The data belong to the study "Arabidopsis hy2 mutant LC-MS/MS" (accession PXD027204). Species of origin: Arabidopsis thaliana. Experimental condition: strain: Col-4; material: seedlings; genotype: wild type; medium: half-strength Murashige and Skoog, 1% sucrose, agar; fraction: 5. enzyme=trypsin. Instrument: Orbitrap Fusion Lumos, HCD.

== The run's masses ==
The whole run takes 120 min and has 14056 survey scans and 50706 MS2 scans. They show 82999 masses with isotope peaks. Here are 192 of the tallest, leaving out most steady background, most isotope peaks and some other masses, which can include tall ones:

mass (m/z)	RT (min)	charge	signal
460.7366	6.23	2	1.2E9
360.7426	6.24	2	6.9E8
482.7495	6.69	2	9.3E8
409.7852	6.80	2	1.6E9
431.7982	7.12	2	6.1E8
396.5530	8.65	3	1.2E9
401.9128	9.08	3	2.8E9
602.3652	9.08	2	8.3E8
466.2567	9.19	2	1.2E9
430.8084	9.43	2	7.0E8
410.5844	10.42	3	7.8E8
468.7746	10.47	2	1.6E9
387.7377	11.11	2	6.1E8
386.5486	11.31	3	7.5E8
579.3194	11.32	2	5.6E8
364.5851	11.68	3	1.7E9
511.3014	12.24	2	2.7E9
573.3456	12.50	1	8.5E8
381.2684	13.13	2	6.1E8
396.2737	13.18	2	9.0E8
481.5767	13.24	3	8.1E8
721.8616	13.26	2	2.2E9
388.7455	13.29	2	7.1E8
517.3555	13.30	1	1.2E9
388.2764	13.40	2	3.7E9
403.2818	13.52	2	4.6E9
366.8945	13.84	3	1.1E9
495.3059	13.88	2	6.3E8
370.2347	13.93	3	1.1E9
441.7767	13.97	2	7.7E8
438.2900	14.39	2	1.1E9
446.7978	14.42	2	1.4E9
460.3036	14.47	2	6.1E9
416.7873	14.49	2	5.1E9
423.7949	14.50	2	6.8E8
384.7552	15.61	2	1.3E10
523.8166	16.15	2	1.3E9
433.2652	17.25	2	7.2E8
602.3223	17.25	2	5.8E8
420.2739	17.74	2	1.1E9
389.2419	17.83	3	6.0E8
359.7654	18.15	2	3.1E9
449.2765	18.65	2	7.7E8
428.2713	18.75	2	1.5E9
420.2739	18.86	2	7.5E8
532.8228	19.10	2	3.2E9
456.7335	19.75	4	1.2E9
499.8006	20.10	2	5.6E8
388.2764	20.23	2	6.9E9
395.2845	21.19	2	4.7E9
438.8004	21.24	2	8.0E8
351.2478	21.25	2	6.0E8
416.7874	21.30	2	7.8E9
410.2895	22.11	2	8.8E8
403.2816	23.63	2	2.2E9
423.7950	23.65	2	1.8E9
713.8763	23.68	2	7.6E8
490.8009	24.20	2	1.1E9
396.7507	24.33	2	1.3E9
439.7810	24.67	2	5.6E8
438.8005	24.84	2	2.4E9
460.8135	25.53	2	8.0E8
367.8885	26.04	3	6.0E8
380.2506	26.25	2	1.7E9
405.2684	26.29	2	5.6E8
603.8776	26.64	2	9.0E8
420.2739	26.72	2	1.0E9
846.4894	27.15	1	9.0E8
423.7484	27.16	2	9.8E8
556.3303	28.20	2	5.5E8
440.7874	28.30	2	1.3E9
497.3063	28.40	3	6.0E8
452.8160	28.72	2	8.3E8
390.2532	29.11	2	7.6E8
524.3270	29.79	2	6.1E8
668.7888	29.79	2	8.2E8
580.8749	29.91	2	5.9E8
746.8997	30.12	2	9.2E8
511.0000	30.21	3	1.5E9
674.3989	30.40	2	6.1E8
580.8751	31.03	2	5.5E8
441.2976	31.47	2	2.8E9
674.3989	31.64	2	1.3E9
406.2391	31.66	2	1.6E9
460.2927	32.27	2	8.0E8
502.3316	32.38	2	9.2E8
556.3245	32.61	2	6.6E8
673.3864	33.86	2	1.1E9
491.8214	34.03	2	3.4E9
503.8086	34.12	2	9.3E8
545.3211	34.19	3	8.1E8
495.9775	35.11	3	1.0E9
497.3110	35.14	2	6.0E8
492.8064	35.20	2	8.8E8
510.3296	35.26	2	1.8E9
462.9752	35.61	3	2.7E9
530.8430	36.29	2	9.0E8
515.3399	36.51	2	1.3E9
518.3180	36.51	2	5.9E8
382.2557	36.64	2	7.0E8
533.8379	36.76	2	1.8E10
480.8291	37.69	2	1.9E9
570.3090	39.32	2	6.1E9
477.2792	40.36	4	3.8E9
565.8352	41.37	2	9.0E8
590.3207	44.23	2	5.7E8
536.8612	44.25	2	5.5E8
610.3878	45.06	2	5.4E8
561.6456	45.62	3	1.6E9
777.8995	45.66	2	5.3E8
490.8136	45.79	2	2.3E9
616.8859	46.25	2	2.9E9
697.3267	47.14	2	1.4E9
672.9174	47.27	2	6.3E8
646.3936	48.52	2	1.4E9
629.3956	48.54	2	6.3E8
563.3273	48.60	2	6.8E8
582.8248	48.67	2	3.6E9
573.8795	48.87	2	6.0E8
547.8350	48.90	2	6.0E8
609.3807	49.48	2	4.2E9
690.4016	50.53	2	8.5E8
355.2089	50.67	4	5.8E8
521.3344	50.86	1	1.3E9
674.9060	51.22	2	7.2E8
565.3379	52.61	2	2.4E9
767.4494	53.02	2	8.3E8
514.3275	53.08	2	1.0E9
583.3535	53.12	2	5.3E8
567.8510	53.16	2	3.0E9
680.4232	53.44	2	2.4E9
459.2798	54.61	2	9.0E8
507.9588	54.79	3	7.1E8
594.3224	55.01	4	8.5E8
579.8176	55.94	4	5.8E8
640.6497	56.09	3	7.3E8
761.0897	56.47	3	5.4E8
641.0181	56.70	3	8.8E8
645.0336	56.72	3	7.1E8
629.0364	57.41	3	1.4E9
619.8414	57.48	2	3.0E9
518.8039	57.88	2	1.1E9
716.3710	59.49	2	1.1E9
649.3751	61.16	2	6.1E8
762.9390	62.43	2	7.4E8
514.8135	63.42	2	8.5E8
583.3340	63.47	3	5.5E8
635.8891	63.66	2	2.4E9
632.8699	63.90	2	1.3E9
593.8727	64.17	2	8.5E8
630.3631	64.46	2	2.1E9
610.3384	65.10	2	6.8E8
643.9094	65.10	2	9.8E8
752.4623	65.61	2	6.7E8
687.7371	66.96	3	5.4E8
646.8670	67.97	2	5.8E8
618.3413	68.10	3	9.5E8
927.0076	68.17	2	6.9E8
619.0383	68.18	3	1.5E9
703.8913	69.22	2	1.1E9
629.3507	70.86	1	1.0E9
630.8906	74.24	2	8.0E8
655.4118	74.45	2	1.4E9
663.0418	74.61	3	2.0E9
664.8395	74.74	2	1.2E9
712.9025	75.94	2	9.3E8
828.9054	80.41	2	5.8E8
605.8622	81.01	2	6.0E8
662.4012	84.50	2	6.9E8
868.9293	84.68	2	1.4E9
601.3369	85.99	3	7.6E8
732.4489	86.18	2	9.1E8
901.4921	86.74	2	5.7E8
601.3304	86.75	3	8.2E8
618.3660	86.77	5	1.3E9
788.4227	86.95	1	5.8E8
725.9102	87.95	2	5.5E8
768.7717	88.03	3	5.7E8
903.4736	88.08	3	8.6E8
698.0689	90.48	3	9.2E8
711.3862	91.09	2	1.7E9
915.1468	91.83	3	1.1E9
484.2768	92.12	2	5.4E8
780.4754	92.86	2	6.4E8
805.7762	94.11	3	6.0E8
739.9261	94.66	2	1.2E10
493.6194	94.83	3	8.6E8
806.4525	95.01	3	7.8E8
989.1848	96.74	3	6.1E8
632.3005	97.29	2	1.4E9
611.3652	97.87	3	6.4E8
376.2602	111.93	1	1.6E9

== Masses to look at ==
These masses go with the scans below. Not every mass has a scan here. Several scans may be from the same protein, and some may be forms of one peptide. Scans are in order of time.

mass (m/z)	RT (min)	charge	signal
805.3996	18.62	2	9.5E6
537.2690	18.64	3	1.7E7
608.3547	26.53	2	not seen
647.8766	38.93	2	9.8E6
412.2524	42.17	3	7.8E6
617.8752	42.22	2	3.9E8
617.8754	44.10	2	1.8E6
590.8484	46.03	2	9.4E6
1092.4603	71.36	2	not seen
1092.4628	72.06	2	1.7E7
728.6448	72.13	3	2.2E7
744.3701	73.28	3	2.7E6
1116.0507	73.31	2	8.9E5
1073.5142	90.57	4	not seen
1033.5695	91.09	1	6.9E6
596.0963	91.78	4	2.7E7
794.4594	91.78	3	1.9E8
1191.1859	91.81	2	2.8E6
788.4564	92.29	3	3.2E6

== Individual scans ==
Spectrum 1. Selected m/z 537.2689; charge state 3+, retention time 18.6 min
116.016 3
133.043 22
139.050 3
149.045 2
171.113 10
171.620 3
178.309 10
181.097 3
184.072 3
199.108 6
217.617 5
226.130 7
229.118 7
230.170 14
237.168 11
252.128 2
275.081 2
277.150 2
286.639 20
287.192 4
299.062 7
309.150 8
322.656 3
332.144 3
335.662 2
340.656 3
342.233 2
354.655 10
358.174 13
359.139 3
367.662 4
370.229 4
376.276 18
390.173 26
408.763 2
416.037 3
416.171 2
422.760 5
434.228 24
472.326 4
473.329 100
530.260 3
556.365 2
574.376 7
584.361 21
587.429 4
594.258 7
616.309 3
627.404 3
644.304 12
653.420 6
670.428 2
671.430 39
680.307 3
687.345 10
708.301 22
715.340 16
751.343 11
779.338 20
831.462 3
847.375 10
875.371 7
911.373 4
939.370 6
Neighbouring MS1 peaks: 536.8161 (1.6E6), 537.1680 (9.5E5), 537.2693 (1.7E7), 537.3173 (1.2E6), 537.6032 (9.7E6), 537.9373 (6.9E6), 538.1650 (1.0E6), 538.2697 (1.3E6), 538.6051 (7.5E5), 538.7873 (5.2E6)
Putative peptide: (+229.16)-GM(+15.99)C(+57.02)NAC(+57.02)PTPK(+229.16) - 0.99
Protein: EP1-like glycoprotein 2 (At1g78830, Q9ZVA2)
Fragment assignments:
m/z 133.043: Imm-C(cam)
m/z 171.113: internal PT-CO
m/z 181.097: internal PT-H2O
m/z 199.108: internal PT
m/z 230.170: cleaved tag
m/z 237.168: y2++
m/z 275.081: internal C(+57.02)N
m/z 287.192: b1+
m/z 359.139: internal C(+57.02)PT
m/z 370.229: b2-CH4SO+
m/z 376.276: y1+
m/z 434.228: b2+
m/z 473.329: y2+
m/z 530.260: b3-CH4SO+
m/z 556.365: y3-H2O+
m/z 574.376: y3+
m/z 594.258: b3+
m/z 644.304: b4-CH4SO+
m/z 653.420: y4-H2O+
m/z 671.430: y4+
m/z 680.307: a4+
m/z 708.301: b4+
m/z 715.340: b5-CH4SO+
m/z 751.343: a5+
m/z 779.338: b5+
m/z 831.462: y5+
m/z 875.371: b6-CH4SO+
m/z 911.373: a6+
m/z 939.370: b6+

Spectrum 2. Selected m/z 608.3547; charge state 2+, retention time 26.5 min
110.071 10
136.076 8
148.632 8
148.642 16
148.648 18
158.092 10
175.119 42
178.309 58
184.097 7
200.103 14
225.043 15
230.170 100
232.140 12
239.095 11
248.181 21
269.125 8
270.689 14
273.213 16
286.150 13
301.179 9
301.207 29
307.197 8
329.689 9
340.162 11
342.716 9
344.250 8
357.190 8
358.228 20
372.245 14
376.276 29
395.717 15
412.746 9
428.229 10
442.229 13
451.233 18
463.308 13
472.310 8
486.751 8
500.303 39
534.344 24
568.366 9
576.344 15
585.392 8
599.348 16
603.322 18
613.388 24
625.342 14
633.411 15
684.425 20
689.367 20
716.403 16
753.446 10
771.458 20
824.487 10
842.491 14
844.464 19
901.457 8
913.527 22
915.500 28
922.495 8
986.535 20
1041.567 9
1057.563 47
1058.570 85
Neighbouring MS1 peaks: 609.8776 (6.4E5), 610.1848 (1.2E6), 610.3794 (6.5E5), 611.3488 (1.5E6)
Putative peptide: (+229.16)-AAQIASAAQR - 0.99
Protein: Serine hydroxymethyltransferase 6 (SHM6, Q9LM59)
Fragment assignments:
m/z 158.092: y1-NH3+
m/z 175.119: y1+
m/z 230.170: cleaved tag
m/z 273.213: a1+
m/z 286.150: y2-NH3+
m/z 301.207: b1+
m/z 344.250: a2+
m/z 357.190: y3-NH3+
m/z 372.245: b2+
m/z 428.229: y4-NH3+
m/z 472.310: a3+
m/z 500.303: b3+
m/z 585.392: a4+
m/z 599.348: precursor-H2O++
m/z 603.322: y6+
m/z 613.388: b4+
m/z 684.425: b5+
m/z 716.403: y7+
m/z 753.446: b6-H2O+
m/z 771.458: b6+
m/z 824.487: b7-H2O+
m/z 842.491: b7+
m/z 844.464: y8+
m/z 913.527: b8+
m/z 915.500: y9+

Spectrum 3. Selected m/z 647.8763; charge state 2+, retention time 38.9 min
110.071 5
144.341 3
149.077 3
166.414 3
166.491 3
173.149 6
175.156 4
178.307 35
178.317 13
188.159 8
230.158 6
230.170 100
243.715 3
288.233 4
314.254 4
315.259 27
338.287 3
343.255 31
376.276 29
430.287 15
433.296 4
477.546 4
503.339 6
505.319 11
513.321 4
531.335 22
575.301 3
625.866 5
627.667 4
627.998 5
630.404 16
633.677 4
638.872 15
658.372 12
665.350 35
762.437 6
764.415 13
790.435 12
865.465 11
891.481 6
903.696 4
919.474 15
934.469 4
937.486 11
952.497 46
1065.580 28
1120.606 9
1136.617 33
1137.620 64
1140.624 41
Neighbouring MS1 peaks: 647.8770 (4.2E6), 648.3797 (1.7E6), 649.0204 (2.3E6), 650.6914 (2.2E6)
Putative peptide: (+229.16)-LSTVC(+57.02)EK(+229.16) - 0.99
Protein: Probable protein phosphatase 2C 21 (PPC4-2, O81716)
Fragment assignments:
m/z 230.170: cleaved tag
m/z 315.259: a1+
m/z 343.255: b1+
m/z 376.276: y1+
m/z 430.287: b2+
m/z 503.339: a3+
m/z 505.319: y2+
m/z 513.321: b3-H2O+
m/z 531.335: b3+
m/z 630.404: b4+
m/z 638.872: precursor-H2O++
m/z 665.350: y3+
m/z 762.437: a5+
m/z 764.415: y4+
m/z 790.435: b5+
m/z 865.465: y5+
m/z 891.481: a6+
m/z 919.474: b6+
m/z 952.497: y6+

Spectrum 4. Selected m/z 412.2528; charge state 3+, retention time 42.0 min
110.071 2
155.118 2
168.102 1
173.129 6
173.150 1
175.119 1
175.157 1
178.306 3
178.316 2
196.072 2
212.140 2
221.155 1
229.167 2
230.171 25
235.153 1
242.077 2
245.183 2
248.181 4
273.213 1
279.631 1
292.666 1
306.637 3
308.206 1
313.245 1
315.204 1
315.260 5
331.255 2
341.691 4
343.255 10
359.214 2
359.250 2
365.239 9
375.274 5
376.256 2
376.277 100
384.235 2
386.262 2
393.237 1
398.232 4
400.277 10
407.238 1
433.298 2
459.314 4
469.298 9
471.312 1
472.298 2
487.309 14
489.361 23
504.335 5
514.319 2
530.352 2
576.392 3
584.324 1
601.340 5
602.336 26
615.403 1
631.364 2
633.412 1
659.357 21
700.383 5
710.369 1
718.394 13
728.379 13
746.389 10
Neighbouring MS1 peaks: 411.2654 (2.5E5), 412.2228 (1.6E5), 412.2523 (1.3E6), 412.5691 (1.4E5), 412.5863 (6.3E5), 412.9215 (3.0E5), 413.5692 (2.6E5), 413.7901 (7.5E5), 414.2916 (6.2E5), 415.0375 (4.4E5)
Putative peptide: (+229.16)-LGSDGSLK(+229.16) - 0.99
Protein: EP1-like glycoprotein 2 (At1g78830, Q9ZVA2) (or a close relative)
Fragment assignments:
m/z 230.171: cleaved tag
m/z 245.183: y2++
m/z 308.206: y4-H2O++
m/z 315.260: a1+
m/z 343.255: b1+
m/z 359.250: y1-NH3+
m/z 376.277: y1+
m/z 400.277: b2+
m/z 459.314: a3+
m/z 469.298: b3-H2O+
m/z 487.309: b3+
m/z 489.361: y2+
m/z 576.392: y3+
m/z 584.324: b4-H2O+
m/z 602.336: b4+
m/z 615.403: y4-H2O+
m/z 631.364: a5+
m/z 633.412: y4+
m/z 659.357: b5+
m/z 718.394: a6+
m/z 728.379: b6-H2O+
m/z 746.389: b6+

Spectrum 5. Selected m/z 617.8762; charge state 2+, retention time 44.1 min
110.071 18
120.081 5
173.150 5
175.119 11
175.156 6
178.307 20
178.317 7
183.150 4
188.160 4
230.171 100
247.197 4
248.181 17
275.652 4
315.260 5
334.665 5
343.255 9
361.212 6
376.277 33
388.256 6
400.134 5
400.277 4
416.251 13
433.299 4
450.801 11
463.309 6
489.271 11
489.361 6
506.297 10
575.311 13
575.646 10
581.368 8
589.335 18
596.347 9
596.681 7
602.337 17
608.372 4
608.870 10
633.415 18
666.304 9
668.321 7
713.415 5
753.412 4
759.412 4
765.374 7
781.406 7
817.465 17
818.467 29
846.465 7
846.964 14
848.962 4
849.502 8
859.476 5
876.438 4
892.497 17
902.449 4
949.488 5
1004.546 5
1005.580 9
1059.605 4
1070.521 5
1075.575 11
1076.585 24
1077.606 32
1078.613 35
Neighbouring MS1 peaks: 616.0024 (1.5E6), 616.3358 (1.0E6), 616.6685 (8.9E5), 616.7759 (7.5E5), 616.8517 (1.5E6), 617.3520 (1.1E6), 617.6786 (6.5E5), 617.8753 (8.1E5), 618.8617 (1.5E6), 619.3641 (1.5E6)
Same neutral mass as scan 4, at another charge, but 2 min later. Recurring here: that scan's b1+, b2+, b4+, y1+, y2+ and y4+.
Putative peptide: (+229.16)-LGSDGSLK(+229.16) - 0.99
Protein: EP1-like glycoprotein 2 (At1g78830, Q9ZVA2) (or a close relative)
Fragment assignments:
m/z 230.171: cleaved tag
m/z 315.260: a1+
m/z 343.255: b1+
m/z 376.277: y1+
m/z 400.277: b2+
m/z 489.361: y2+
m/z 602.337: b4+
m/z 608.870: precursor-H2O++
m/z 633.415: y4+
m/z 817.465: y6-H2O+
m/z 859.476: b7+
m/z 892.497: y7+

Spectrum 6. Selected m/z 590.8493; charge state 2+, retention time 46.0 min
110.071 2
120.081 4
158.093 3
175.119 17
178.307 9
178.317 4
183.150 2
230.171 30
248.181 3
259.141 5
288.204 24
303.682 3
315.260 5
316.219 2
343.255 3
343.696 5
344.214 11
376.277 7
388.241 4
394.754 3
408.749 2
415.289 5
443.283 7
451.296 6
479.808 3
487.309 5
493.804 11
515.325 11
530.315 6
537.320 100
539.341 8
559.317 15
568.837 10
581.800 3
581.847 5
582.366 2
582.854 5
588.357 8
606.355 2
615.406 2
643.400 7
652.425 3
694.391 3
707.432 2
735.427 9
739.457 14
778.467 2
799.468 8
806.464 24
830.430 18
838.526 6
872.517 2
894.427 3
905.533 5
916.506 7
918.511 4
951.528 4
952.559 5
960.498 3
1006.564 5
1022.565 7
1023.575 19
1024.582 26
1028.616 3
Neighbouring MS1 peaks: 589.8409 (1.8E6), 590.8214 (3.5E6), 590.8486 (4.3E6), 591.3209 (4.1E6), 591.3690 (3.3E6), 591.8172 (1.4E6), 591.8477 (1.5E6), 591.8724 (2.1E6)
Putative peptide: (+229.16)-GTVTFAVTR - 0.99
Protein: EP1-like glycoprotein 2 (At1g78830, Q9ZVA2) (or a close relative)
Fragment assignments:
m/z 120.081: Imm-F
m/z 158.093: y1-NH3+
m/z 175.119: y1+
m/z 230.171: cleaved tag
m/z 259.141: y2-NH3+
m/z 388.241: b2+
m/z 487.309: b3+
m/z 581.847: precursor-H2O++
m/z 588.357: b4+
m/z 694.391: y6+
m/z 707.432: a5+
m/z 735.427: b5+
m/z 778.467: a6+
m/z 806.464: b6+
m/z 905.533: b7+

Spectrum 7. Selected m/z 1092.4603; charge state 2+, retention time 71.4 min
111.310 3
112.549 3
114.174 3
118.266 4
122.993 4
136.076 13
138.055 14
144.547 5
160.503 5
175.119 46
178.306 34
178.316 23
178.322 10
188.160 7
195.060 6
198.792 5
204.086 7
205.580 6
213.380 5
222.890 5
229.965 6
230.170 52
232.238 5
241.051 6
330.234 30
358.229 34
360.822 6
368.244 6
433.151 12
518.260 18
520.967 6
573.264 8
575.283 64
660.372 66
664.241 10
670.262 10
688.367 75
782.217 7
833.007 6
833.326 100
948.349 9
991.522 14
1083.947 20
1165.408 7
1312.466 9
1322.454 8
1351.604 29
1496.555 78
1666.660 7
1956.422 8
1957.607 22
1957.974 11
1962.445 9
Putative peptide: (+229.16)-QC(+57.02)GLPSFC(+57.02)GDYGYC(+57.02)DR - 0.99
Protein: EP1-like glycoprotein 2 (At1g78830, Q9ZVA2)
Fragment assignments:
m/z 136.076: Imm-Y
m/z 175.119: y1+
m/z 230.170: cleaved tag
m/z 330.234: a1+
m/z 358.229: b1+
m/z 433.151: y3-NH3+
m/z 518.260: b2+
m/z 575.283: b3+
m/z 660.372: a4+
m/z 664.241: internal PSFC(+57.02)GD
m/z 670.262: y5+
m/z 688.367: b4+
m/z 833.326: y6+
m/z 948.349: y7+
m/z 1083.947: precursor-NH3++
m/z 1165.408: y9+
m/z 1312.466: y10+
m/z 1351.604: b10+
m/z 1496.555: y12+
m/z 1666.660: y14+

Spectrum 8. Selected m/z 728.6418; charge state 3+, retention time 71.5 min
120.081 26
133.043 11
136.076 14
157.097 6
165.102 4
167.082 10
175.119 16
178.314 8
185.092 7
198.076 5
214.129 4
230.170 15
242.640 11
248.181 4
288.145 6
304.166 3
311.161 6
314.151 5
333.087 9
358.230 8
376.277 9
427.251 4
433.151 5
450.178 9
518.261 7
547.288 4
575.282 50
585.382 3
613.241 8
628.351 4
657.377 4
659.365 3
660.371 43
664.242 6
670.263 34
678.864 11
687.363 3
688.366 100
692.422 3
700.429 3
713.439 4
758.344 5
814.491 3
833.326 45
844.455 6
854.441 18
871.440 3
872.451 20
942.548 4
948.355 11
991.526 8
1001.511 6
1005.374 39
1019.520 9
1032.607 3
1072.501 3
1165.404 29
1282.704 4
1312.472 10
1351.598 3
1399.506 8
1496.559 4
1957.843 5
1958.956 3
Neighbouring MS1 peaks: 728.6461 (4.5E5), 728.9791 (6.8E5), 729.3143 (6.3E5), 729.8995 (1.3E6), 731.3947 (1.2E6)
Same neutral mass as scan 7, at another charge and at about the same time. Shared peaks include that scan's b10+, y1+, y5+, y6+, y7+, y9+, y10+ and y12+.
Putative peptide: (+229.16)-QC(+57.02)GLPSFC(+57.02)GDYGYC(+57.02)DR - 0.99
Protein: EP1-like glycoprotein 2 (At1g78830, Q9ZVA2)
Fragment assignments:
m/z 120.081: Imm-F
m/z 133.043: Imm-C(cam)
m/z 136.076: Imm-Y
m/z 157.097: internal PS-CO
m/z 167.082: internal PS-H2O
m/z 175.119: y1+
m/z 185.092: internal PS
m/z 230.170: cleaved tag
m/z 333.087: internal C(+57.02)GD
m/z 358.230: b1+
m/z 433.151: y3-NH3+
m/z 450.178: y3+
m/z 518.261: b2+
m/z 547.288: a3+
m/z 575.282: b3+
m/z 613.241: y4+
m/z 660.371: a4+
m/z 664.242: internal PSFC(+57.02)GD
m/z 670.263: y5+
m/z 688.366: b4+
m/z 833.326: y6+
m/z 844.455: a6+
m/z 854.441: b6-H2O+
m/z 872.451: b6+
m/z 948.355: y7+
m/z 991.526: a7+
m/z 1001.511: b7-H2O+
m/z 1005.374: y8+
m/z 1019.520: b7+
m/z 1165.404: y9+
m/z 1312.472: y10+
m/z 1351.598: b10+
m/z 1399.506: y11+
m/z 1496.559: y12+

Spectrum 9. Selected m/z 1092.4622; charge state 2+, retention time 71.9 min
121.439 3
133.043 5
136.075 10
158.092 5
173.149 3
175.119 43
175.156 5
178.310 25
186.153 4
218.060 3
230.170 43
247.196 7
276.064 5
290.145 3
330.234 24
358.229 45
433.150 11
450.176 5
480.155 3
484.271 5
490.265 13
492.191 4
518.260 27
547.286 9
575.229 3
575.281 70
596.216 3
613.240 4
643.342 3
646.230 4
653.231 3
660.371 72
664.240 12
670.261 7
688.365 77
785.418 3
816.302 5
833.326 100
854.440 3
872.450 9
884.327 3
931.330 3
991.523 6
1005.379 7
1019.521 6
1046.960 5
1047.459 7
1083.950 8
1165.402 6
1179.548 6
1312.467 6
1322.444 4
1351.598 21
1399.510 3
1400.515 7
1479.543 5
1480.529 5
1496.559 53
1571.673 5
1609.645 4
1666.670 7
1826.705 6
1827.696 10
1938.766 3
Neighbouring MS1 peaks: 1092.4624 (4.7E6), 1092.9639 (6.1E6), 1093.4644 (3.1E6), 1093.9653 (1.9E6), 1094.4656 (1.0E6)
The same precursor as scan 7. The peaks in common include that scan's b10+, y1+, y5+, y6+, y9+, y10+, y12+ and y14+.
Putative peptide: (+229.16)-QC(+57.02)GLPSFC(+57.02)GDYGYC(+57.02)DR - 0.99
Protein: EP1-like glycoprotein 2 (At1g78830, Q9ZVA2)
Fragment assignments:
m/z 133.043: Imm-C(cam)
m/z 136.075: Imm-Y
m/z 158.092: y1-NH3+
m/z 175.119: y1+
m/z 218.060: internal C(+57.02)G
m/z 230.170: cleaved tag
m/z 276.064: internal C(+57.02)D
m/z 290.145: y2+
m/z 330.234: a1+
m/z 358.229: b1+
m/z 433.150: y3-NH3+
m/z 450.176: y3+
m/z 480.155: internal FC(+57.02)GD
m/z 490.265: a2+
m/z 492.191: internal PSFC(+57.02)
m/z 518.260: b2+
m/z 547.286: a3+
m/z 575.281: b3+
m/z 596.216: y4-NH3+
m/z 613.240: y4+
m/z 653.231: y5-NH3+
m/z 660.371: a4+
m/z 664.240: internal PSFC(+57.02)GD
m/z 670.261: y5+
m/z 688.365: b4+
m/z 785.418: b5+
m/z 816.302: y6-NH3+
m/z 833.326: y6+
m/z 854.440: b6-H2O+
m/z 872.450: b6+
m/z 931.330: y7-NH3+
m/z 991.523: a7+
m/z 1005.379: y8+
m/z 1019.521: b7+
m/z 1083.950: precursor-NH3++
m/z 1165.402: y9+
m/z 1179.548: b8+
m/z 1312.467: y10+
m/z 1351.598: b10+
m/z 1399.510: y11+
m/z 1479.543: y12-NH3+
m/z 1496.559: y12+
m/z 1571.673: b12+
m/z 1609.645: y13+
m/z 1666.670: y14+
m/z 1826.705: y15+
m/z 1827.696: y15+ isotope

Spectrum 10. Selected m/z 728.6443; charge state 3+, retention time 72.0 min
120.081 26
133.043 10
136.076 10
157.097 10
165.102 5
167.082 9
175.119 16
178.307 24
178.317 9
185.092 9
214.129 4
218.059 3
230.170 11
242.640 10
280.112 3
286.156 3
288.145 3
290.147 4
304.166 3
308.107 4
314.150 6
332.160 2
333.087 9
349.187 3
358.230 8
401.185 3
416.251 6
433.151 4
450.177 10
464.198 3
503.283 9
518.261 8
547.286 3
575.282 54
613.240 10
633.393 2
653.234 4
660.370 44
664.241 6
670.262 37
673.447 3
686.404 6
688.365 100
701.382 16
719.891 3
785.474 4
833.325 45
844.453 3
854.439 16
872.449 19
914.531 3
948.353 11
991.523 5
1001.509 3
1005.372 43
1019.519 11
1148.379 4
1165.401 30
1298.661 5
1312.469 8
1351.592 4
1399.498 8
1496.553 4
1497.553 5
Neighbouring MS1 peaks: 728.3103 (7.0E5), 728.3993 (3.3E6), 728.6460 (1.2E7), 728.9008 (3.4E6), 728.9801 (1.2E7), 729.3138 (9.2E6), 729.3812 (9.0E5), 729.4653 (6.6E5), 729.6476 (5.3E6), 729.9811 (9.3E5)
The same neutral mass as scan 9, in a different charge state and at about the same time. The peaks in common include that scan's y4+, y5+, y6+, y8+, y9+, y10+, y11+ and y12+.
Putative peptide: (+229.16)-QC(+57.02)GLPSFC(+57.02)GDYGYC(+57.02)DR - 0.99
Protein: EP1-like glycoprotein 2 (At1g78830, Q9ZVA2)
Fragment assignments:
m/z 120.081: Imm-F
m/z 133.043: Imm-C(cam)
m/z 136.076: Imm-Y
m/z 157.097: internal PS-CO
m/z 167.082: internal PS-H2O
m/z 175.119: y1+
m/z 185.092: internal PS
m/z 218.059: internal C(+57.02)G
m/z 230.170: cleaved tag
m/z 280.112: internal FC(+57.02)-CO
m/z 290.147: y2+
m/z 308.107: internal FC(+57.02)
m/z 314.150: internal PSF-H2O
m/z 332.160: internal PSF
m/z 333.087: internal C(+57.02)GD
m/z 358.230: b1+
m/z 433.151: y3-NH3+
m/z 450.177: y3+
m/z 518.261: b2+
m/z 547.286: a3+
m/z 575.282: b3+
m/z 613.240: y4+
m/z 653.234: y5-NH3+
m/z 660.370: a4+
m/z 664.241: internal PSFC(+57.02)GD
m/z 670.262: y5+
m/z 688.365: b4+
m/z 833.325: y6+
m/z 844.453: a6+
m/z 854.439: b6-H2O+
m/z 872.449: b6+
m/z 948.353: y7+
m/z 991.523: a7+
m/z 1001.509: b7-H2O+
m/z 1005.372: y8+
m/z 1019.519: b7+
m/z 1148.379: y9-NH3+
m/z 1165.401: y9+
m/z 1312.469: y10+
m/z 1351.592: b10+
m/z 1399.498: y11+
m/z 1496.553: y12+
m/z 1497.553: y12+ isotope

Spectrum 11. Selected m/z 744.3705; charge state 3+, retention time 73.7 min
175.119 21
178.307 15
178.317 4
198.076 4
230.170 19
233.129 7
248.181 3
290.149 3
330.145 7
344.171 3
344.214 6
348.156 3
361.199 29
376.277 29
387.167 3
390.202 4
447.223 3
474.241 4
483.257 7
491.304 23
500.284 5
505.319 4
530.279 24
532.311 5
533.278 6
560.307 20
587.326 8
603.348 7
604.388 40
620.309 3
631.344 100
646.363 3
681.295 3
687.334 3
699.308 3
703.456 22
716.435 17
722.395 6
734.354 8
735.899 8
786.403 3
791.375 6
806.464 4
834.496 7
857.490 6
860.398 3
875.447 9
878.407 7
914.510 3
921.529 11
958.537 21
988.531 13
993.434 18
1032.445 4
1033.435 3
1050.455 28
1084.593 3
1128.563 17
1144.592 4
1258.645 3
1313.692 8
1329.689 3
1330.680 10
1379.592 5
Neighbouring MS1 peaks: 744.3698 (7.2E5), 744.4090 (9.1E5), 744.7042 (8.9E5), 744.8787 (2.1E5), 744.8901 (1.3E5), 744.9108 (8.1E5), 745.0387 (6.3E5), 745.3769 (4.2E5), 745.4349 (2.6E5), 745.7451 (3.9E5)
Putative peptide: (+229.16)-TSDSNGSDGPYSMVLDK(+229.16) - 0.99
Protein: EP1-like glycoprotein 2 (At1g78830, Q9ZVA2)
Fragment assignments:
m/z 230.170: cleaved tag
m/z 330.145: internal PYS-H2O
m/z 348.156: internal PYS
m/z 376.277: y1+
m/z 491.304: y2+
m/z 533.278: b3+
m/z 604.388: y3+
m/z 620.309: b4+
m/z 703.456: y4+
m/z 734.354: b5+
m/z 791.375: b6+
m/z 834.496: y5+
m/z 860.398: b7-H2O+
m/z 878.407: b7+
m/z 921.529: y6+
m/z 993.434: b8+
m/z 1032.445: b9-H2O+
m/z 1033.435: b9-NH3+
m/z 1050.455: b9+
m/z 1084.593: y7+
m/z 1379.592: b12-H2O+
Likely co-fragmented peptide: (+229.16)-NADTPFLPLDR/2 at m/z 744.41, with y1+ 175.119, y2+ 290.149, y4+ 500.284, b3+ 530.279, y7+ 857.490, b6+ 875.447, y8+ 958.537, b7+ 988.531, b10+ 1313.692

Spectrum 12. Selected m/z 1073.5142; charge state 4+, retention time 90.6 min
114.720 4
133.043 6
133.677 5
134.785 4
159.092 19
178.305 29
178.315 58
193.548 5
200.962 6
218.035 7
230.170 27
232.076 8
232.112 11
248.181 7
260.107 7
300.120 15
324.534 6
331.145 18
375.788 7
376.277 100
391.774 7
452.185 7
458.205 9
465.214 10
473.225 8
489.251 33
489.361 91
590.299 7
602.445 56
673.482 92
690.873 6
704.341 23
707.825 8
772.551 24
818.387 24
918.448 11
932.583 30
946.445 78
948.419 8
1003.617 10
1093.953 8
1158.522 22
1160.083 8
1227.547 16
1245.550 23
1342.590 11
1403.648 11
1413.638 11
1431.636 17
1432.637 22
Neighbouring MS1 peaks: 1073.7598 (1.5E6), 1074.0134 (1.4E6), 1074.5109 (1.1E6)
Putative peptide: (+229.16)-SGDTNNQPDSWPLEDGPHSDFTGPTSGC(+57.02)TAC(+57.02)VALIK(+229.16) picked at isotope +1 - 0.90
Protein: Probable protein phosphatase 2C 21 (PPC4-2, O81716)
Fragment assignments:
m/z 133.043: Imm-C(cam)
m/z 159.092: Imm-W
m/z 230.170: cleaved tag
m/z 232.076: internal AC(+57.02)
m/z 232.112: internal C(+57.02)V-CO
m/z 260.107: internal C(+57.02)V
m/z 300.120: internal PDS
m/z 331.145: internal AC(+57.02)V
m/z 376.277: y1+
m/z 489.251: b3+
m/z 489.361: y2+
m/z 590.299: b4+
m/z 602.445: y3+
m/z 673.482: y4+
m/z 704.341: b5+
m/z 772.551: y5+
m/z 818.387: b6+
m/z 918.448: a7+
m/z 932.583: y6+
m/z 946.445: b7+
m/z 1003.617: y7+
m/z 1158.522: b9+
m/z 1227.547: b10-H2O+
m/z 1245.550: b10+
m/z 1342.590: b23++
m/z 1403.648: a11+
m/z 1413.638: b11-H2O+
m/z 1431.636: b11+
m/z 1432.637: b25-H2O++

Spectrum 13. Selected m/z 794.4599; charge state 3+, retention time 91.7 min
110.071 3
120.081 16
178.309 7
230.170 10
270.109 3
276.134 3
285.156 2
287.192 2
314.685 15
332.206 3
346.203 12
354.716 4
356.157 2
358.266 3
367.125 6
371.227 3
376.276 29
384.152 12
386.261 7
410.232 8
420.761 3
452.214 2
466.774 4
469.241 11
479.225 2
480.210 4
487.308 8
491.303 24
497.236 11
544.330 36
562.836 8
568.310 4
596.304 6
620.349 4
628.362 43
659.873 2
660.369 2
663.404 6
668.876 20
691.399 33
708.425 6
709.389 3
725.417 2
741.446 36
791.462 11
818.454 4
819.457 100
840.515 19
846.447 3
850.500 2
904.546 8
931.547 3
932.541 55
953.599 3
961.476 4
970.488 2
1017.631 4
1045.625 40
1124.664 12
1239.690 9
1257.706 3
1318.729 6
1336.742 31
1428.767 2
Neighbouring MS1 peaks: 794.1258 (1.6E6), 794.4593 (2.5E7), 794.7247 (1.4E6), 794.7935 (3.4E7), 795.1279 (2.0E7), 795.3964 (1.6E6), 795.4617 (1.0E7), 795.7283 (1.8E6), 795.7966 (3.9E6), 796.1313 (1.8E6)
Putative peptide: (+229.16)-GVTGFQILPN(+0.98)GNIVLHDK(+229.16) - 0.99
Protein: EP1-like glycoprotein 2 (At1g78830, Q9ZVA2)
Fragment assignments:
m/z 110.071: Imm-H
m/z 120.081: Imm-F
m/z 230.170: cleaved tag
m/z 270.109: internal PN(+0.98)G
m/z 276.134: internal FQ
m/z 285.156: internal GNI
m/z 287.192: b1+
m/z 314.685: y3++
m/z 358.266: a2+
m/z 371.227: y4++
m/z 376.276: y1+
m/z 384.152: internal PN(+0.98)GN
m/z 386.261: b2+
m/z 420.761: y5++
m/z 487.308: b3+
m/z 491.303: y2+
m/z 497.236: internal PN(+0.98)GNI
m/z 544.330: b4+
m/z 562.836: y8++
m/z 596.304: internal PN(+0.98)GNIV
m/z 620.349: y9++
m/z 628.362: y3+
m/z 659.873: y10-H2O++
m/z 660.369: y10-NH3++
m/z 663.404: a5+
m/z 668.876: y10++
m/z 691.399: b5+
m/z 725.417: y11++
m/z 741.446: y4+
m/z 791.462: a6+
m/z 819.457: b6+
m/z 840.515: y5+
m/z 904.546: a7+
m/z 932.541: b7+
m/z 953.599: y6+
m/z 1017.631: a8+
m/z 1045.625: b8+
m/z 1124.664: y8+
m/z 1239.690: y9+
m/z 1257.706: b10+
m/z 1318.729: y10-H2O+
m/z 1336.742: y10+
m/z 1428.767: b12+

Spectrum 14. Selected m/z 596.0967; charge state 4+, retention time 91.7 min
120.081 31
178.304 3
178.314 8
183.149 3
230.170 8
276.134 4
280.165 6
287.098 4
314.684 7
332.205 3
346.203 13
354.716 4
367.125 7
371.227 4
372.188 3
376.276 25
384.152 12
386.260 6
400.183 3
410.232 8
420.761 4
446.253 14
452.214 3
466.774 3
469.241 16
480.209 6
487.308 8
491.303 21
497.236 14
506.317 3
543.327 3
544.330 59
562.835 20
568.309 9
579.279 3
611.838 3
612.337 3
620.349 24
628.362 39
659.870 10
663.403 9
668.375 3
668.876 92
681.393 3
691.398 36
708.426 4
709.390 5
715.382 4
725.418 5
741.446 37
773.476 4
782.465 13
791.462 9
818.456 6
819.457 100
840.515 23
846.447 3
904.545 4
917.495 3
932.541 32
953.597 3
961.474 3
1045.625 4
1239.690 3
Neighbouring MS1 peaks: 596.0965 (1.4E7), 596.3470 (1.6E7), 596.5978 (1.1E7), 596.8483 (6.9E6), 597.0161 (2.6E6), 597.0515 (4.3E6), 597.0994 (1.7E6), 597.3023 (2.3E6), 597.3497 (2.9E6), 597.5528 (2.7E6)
Same neutral mass as scan 13, at another charge and at about the same time. The peaks in common include scan 13's y5+, y5++, y6+, y8++, y9+, y9++, y10++ and y11++.
Putative peptide: (+229.16)-GVTGFQILPN(+0.98)GNIVLHDK(+229.16) - 0.98
Protein: EP1-like glycoprotein 2 (At1g78830, Q9ZVA2)
Fragment assignments:
m/z 120.081: Imm-F
m/z 230.170: cleaved tag
m/z 276.134: internal FQ
m/z 287.098: internal N(+0.98)GN
m/z 314.684: y3++
m/z 371.227: y4++
m/z 376.276: y1+
m/z 384.152: internal PN(+0.98)GN
m/z 386.260: b2+
m/z 400.183: internal N(+0.98)GNI
m/z 420.761: y5++
m/z 446.253: y10+++
m/z 487.308: b3+
m/z 491.303: y2+
m/z 497.236: internal PN(+0.98)GNI
m/z 544.330: b4+
m/z 562.835: y8++
m/z 611.838: y9-NH3++
m/z 612.337: y9-NH3++ isotope
m/z 620.349: y9++
m/z 628.362: y3+
m/z 659.870: y10-H2O++
m/z 663.403: a5+
m/z 668.876: y10++
m/z 691.398: b5+
m/z 725.418: y11++
m/z 741.446: y4+
m/z 791.462: a6+
m/z 819.457: b6+
m/z 840.515: y5+
m/z 904.545: a7+
m/z 932.541: b7+
m/z 953.597: y6+
m/z 1045.625: b8+
m/z 1239.690: y9+

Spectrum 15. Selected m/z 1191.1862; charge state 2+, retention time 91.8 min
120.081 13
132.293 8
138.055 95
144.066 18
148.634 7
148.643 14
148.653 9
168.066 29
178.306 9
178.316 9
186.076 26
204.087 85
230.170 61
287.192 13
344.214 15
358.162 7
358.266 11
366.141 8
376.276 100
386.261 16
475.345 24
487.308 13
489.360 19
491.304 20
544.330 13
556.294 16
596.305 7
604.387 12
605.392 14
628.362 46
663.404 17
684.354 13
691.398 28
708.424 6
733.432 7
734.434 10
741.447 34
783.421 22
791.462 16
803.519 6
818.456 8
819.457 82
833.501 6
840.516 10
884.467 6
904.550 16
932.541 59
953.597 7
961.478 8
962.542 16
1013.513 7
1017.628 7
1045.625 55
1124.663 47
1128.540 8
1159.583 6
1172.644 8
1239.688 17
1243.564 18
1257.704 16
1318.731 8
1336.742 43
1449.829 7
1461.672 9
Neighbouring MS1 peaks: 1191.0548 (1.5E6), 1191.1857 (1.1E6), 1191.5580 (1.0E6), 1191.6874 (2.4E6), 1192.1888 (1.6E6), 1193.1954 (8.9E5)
The same neutral mass as scan 13, at another charge and at about the same time. Recurring here: scan 13's y2+, y3+, y4+, y5+, y6+, y8+, y9+ and y10+.
Putative peptide: (+229.16)-GVTGFQILPN(+0.98)GNIVLHDK(+229.16) - 0.99
Protein: EP1-like glycoprotein 2 (At1g78830, Q9ZVA2)
Fragment assignments:
m/z 120.081: Imm-F
m/z 230.170: cleaved tag
m/z 287.192: b1+
m/z 358.266: a2+
m/z 376.276: y1+
m/z 386.261: b2+
m/z 487.308: b3+
m/z 491.304: y2+
m/z 544.330: b4+
m/z 596.305: internal PN(+0.98)GNIV
m/z 628.362: y3+
m/z 663.404: a5+
m/z 691.398: b5+
m/z 741.447: y4+
m/z 791.462: a6+
m/z 819.457: b6+
m/z 840.516: y5+
m/z 904.550: a7+
m/z 932.541: b7+
m/z 953.597: y6+
m/z 1017.628: a8+
m/z 1045.625: b8+
m/z 1124.663: y8+
m/z 1239.688: y9+
m/z 1257.704: b10+
m/z 1318.731: y10-H2O+
m/z 1336.742: y10+
m/z 1449.829: y11+

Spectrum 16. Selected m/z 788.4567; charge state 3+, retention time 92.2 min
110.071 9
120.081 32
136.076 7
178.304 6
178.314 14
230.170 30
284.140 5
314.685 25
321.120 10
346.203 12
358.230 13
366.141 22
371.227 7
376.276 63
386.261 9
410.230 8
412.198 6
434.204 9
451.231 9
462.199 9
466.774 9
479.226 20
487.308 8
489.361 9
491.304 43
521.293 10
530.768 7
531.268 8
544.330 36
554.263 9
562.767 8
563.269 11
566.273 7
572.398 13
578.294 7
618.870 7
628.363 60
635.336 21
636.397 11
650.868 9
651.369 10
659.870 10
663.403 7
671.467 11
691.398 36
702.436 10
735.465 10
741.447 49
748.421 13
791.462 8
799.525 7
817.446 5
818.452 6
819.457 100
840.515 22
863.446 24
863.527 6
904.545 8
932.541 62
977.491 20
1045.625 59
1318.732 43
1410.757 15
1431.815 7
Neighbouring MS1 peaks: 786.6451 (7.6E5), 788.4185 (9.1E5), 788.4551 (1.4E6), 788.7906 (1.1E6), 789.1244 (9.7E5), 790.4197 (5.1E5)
Putative peptide: (+229.16)-GVTGFQILPN(-17.03)GNIVLHDK(+229.16) - 0.35; else (+229.16)-GVTGFQILPNGN(-17.03)IVLHDK(+229.16) - 0.35
Same sequence; the site is what is uncertain.
Protein: EP1-like glycoprotein 2 (At1g78830, Q9ZVA2), if the peptide is right
Fragment assignments, assuming the first:
m/z 110.071: Imm-H
m/z 120.081: Imm-F
m/z 230.170: cleaved tag
m/z 314.685: y3++
m/z 366.141: internal PN(-17.03)GN
m/z 371.227: y4++
m/z 376.276: y1+
m/z 386.261: b2+
m/z 434.204: internal TGFQ
m/z 479.226: internal PN(-17.03)GNI
m/z 487.308: b3+
m/z 491.304: y2+
m/z 544.330: b4+
m/z 578.294: internal PN(-17.03)GNIV
m/z 628.363: y3+
m/z 650.868: y10-H2O++
m/z 651.369: y10-H2O++ isotope
m/z 659.870: y10++
m/z 663.403: a5+
m/z 691.398: b5+
m/z 741.447: y4+
m/z 791.462: a6+
m/z 819.457: b6+
m/z 840.515: y5+
m/z 904.545: a7+
m/z 932.541: b7+
m/z 1045.625: b8+
m/z 1318.732: y10+
m/z 1410.757: b12+
m/z 1431.815: y11+

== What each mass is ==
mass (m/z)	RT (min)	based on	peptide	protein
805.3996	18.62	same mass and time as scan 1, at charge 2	(+229.16)-GM(+15.99)C(+57.02)NAC(+57.02)PTPK(+229.16)	At1g78830
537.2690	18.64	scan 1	(+229.16)-GM(+15.99)C(+57.02)NAC(+57.02)PTPK(+229.16)	At1g78830
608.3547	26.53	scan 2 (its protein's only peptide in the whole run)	(+229.16)-AAQIASAAQR	SHM6 (rests on one peptide)
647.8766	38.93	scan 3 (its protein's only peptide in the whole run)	(+229.16)-LSTVC(+57.02)EK(+229.16)	PPC4-2 (rests on one peptide)
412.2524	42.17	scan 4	(+229.16)-LGSDGSLK(+229.16)	At1g78830 (or a close relative)
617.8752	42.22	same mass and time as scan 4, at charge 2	(+229.16)-LGSDGSLK(+229.16)	At1g78830 (or a close relative)
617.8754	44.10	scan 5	(+229.16)-LGSDGSLK(+229.16)	At1g78830 (or a close relative)
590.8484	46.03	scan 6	(+229.16)-GTVTFAVTR	At1g78830 (or a close relative)
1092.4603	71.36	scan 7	(+229.16)-QC(+57.02)GLPSFC(+57.02)GDYGYC(+57.02)DR	At1g78830
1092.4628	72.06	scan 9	(+229.16)-QC(+57.02)GLPSFC(+57.02)GDYGYC(+57.02)DR	At1g78830
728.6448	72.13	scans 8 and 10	(+229.16)-QC(+57.02)GLPSFC(+57.02)GDYGYC(+57.02)DR	At1g78830
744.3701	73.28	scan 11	(+229.16)-TSDSNGSDGPYSMVLDK(+229.16)	At1g78830
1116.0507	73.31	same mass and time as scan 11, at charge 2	(+229.16)-TSDSNGSDGPYSMVLDK(+229.16)	At1g78830
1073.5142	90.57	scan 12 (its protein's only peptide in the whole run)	(+229.16)-SGDTNNQPDSWPLEDGPHSDFTGPTSGC(+57.02)TAC(+57.02)VALIK(+229.16) picked at isotope +1	PPC4-2 (rests on one peptide)
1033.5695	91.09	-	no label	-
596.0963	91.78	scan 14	(+229.16)-GVTGFQILPN(+0.98)GNIVLHDK(+229.16)	At1g78830
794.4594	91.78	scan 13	(+229.16)-GVTGFQILPN(+0.98)GNIVLHDK(+229.16)	At1g78830
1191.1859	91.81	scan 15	(+229.16)-GVTGFQILPN(+0.98)GNIVLHDK(+229.16)	At1g78830
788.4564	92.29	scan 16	(+229.16)-GVTGFQILPN(-17.03)GNIVLHDK(+229.16) (only a guess)	At1g78830, if the peptide is right

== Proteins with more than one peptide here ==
- Scans 1, 4, 5, 6, 7, 8, 9, 10, 11, 13, 14 and 15: 6 peptides of EP1-like glycoprotein 2 (At1g78830, Q9ZVA2). These scans cover residues 136-153, 187-203, 229-237, 297-304 and 331-356 of its 455 residues. 2 of the peptides could also come from a close relative. Scan 16 may belong here too.
- Scans 3 and 12: 2 peptides of Probable protein phosphatase 2C 21 (PPC4-2, O81716). These scans cover residues 134-169 and 297-303 of its 355 residues.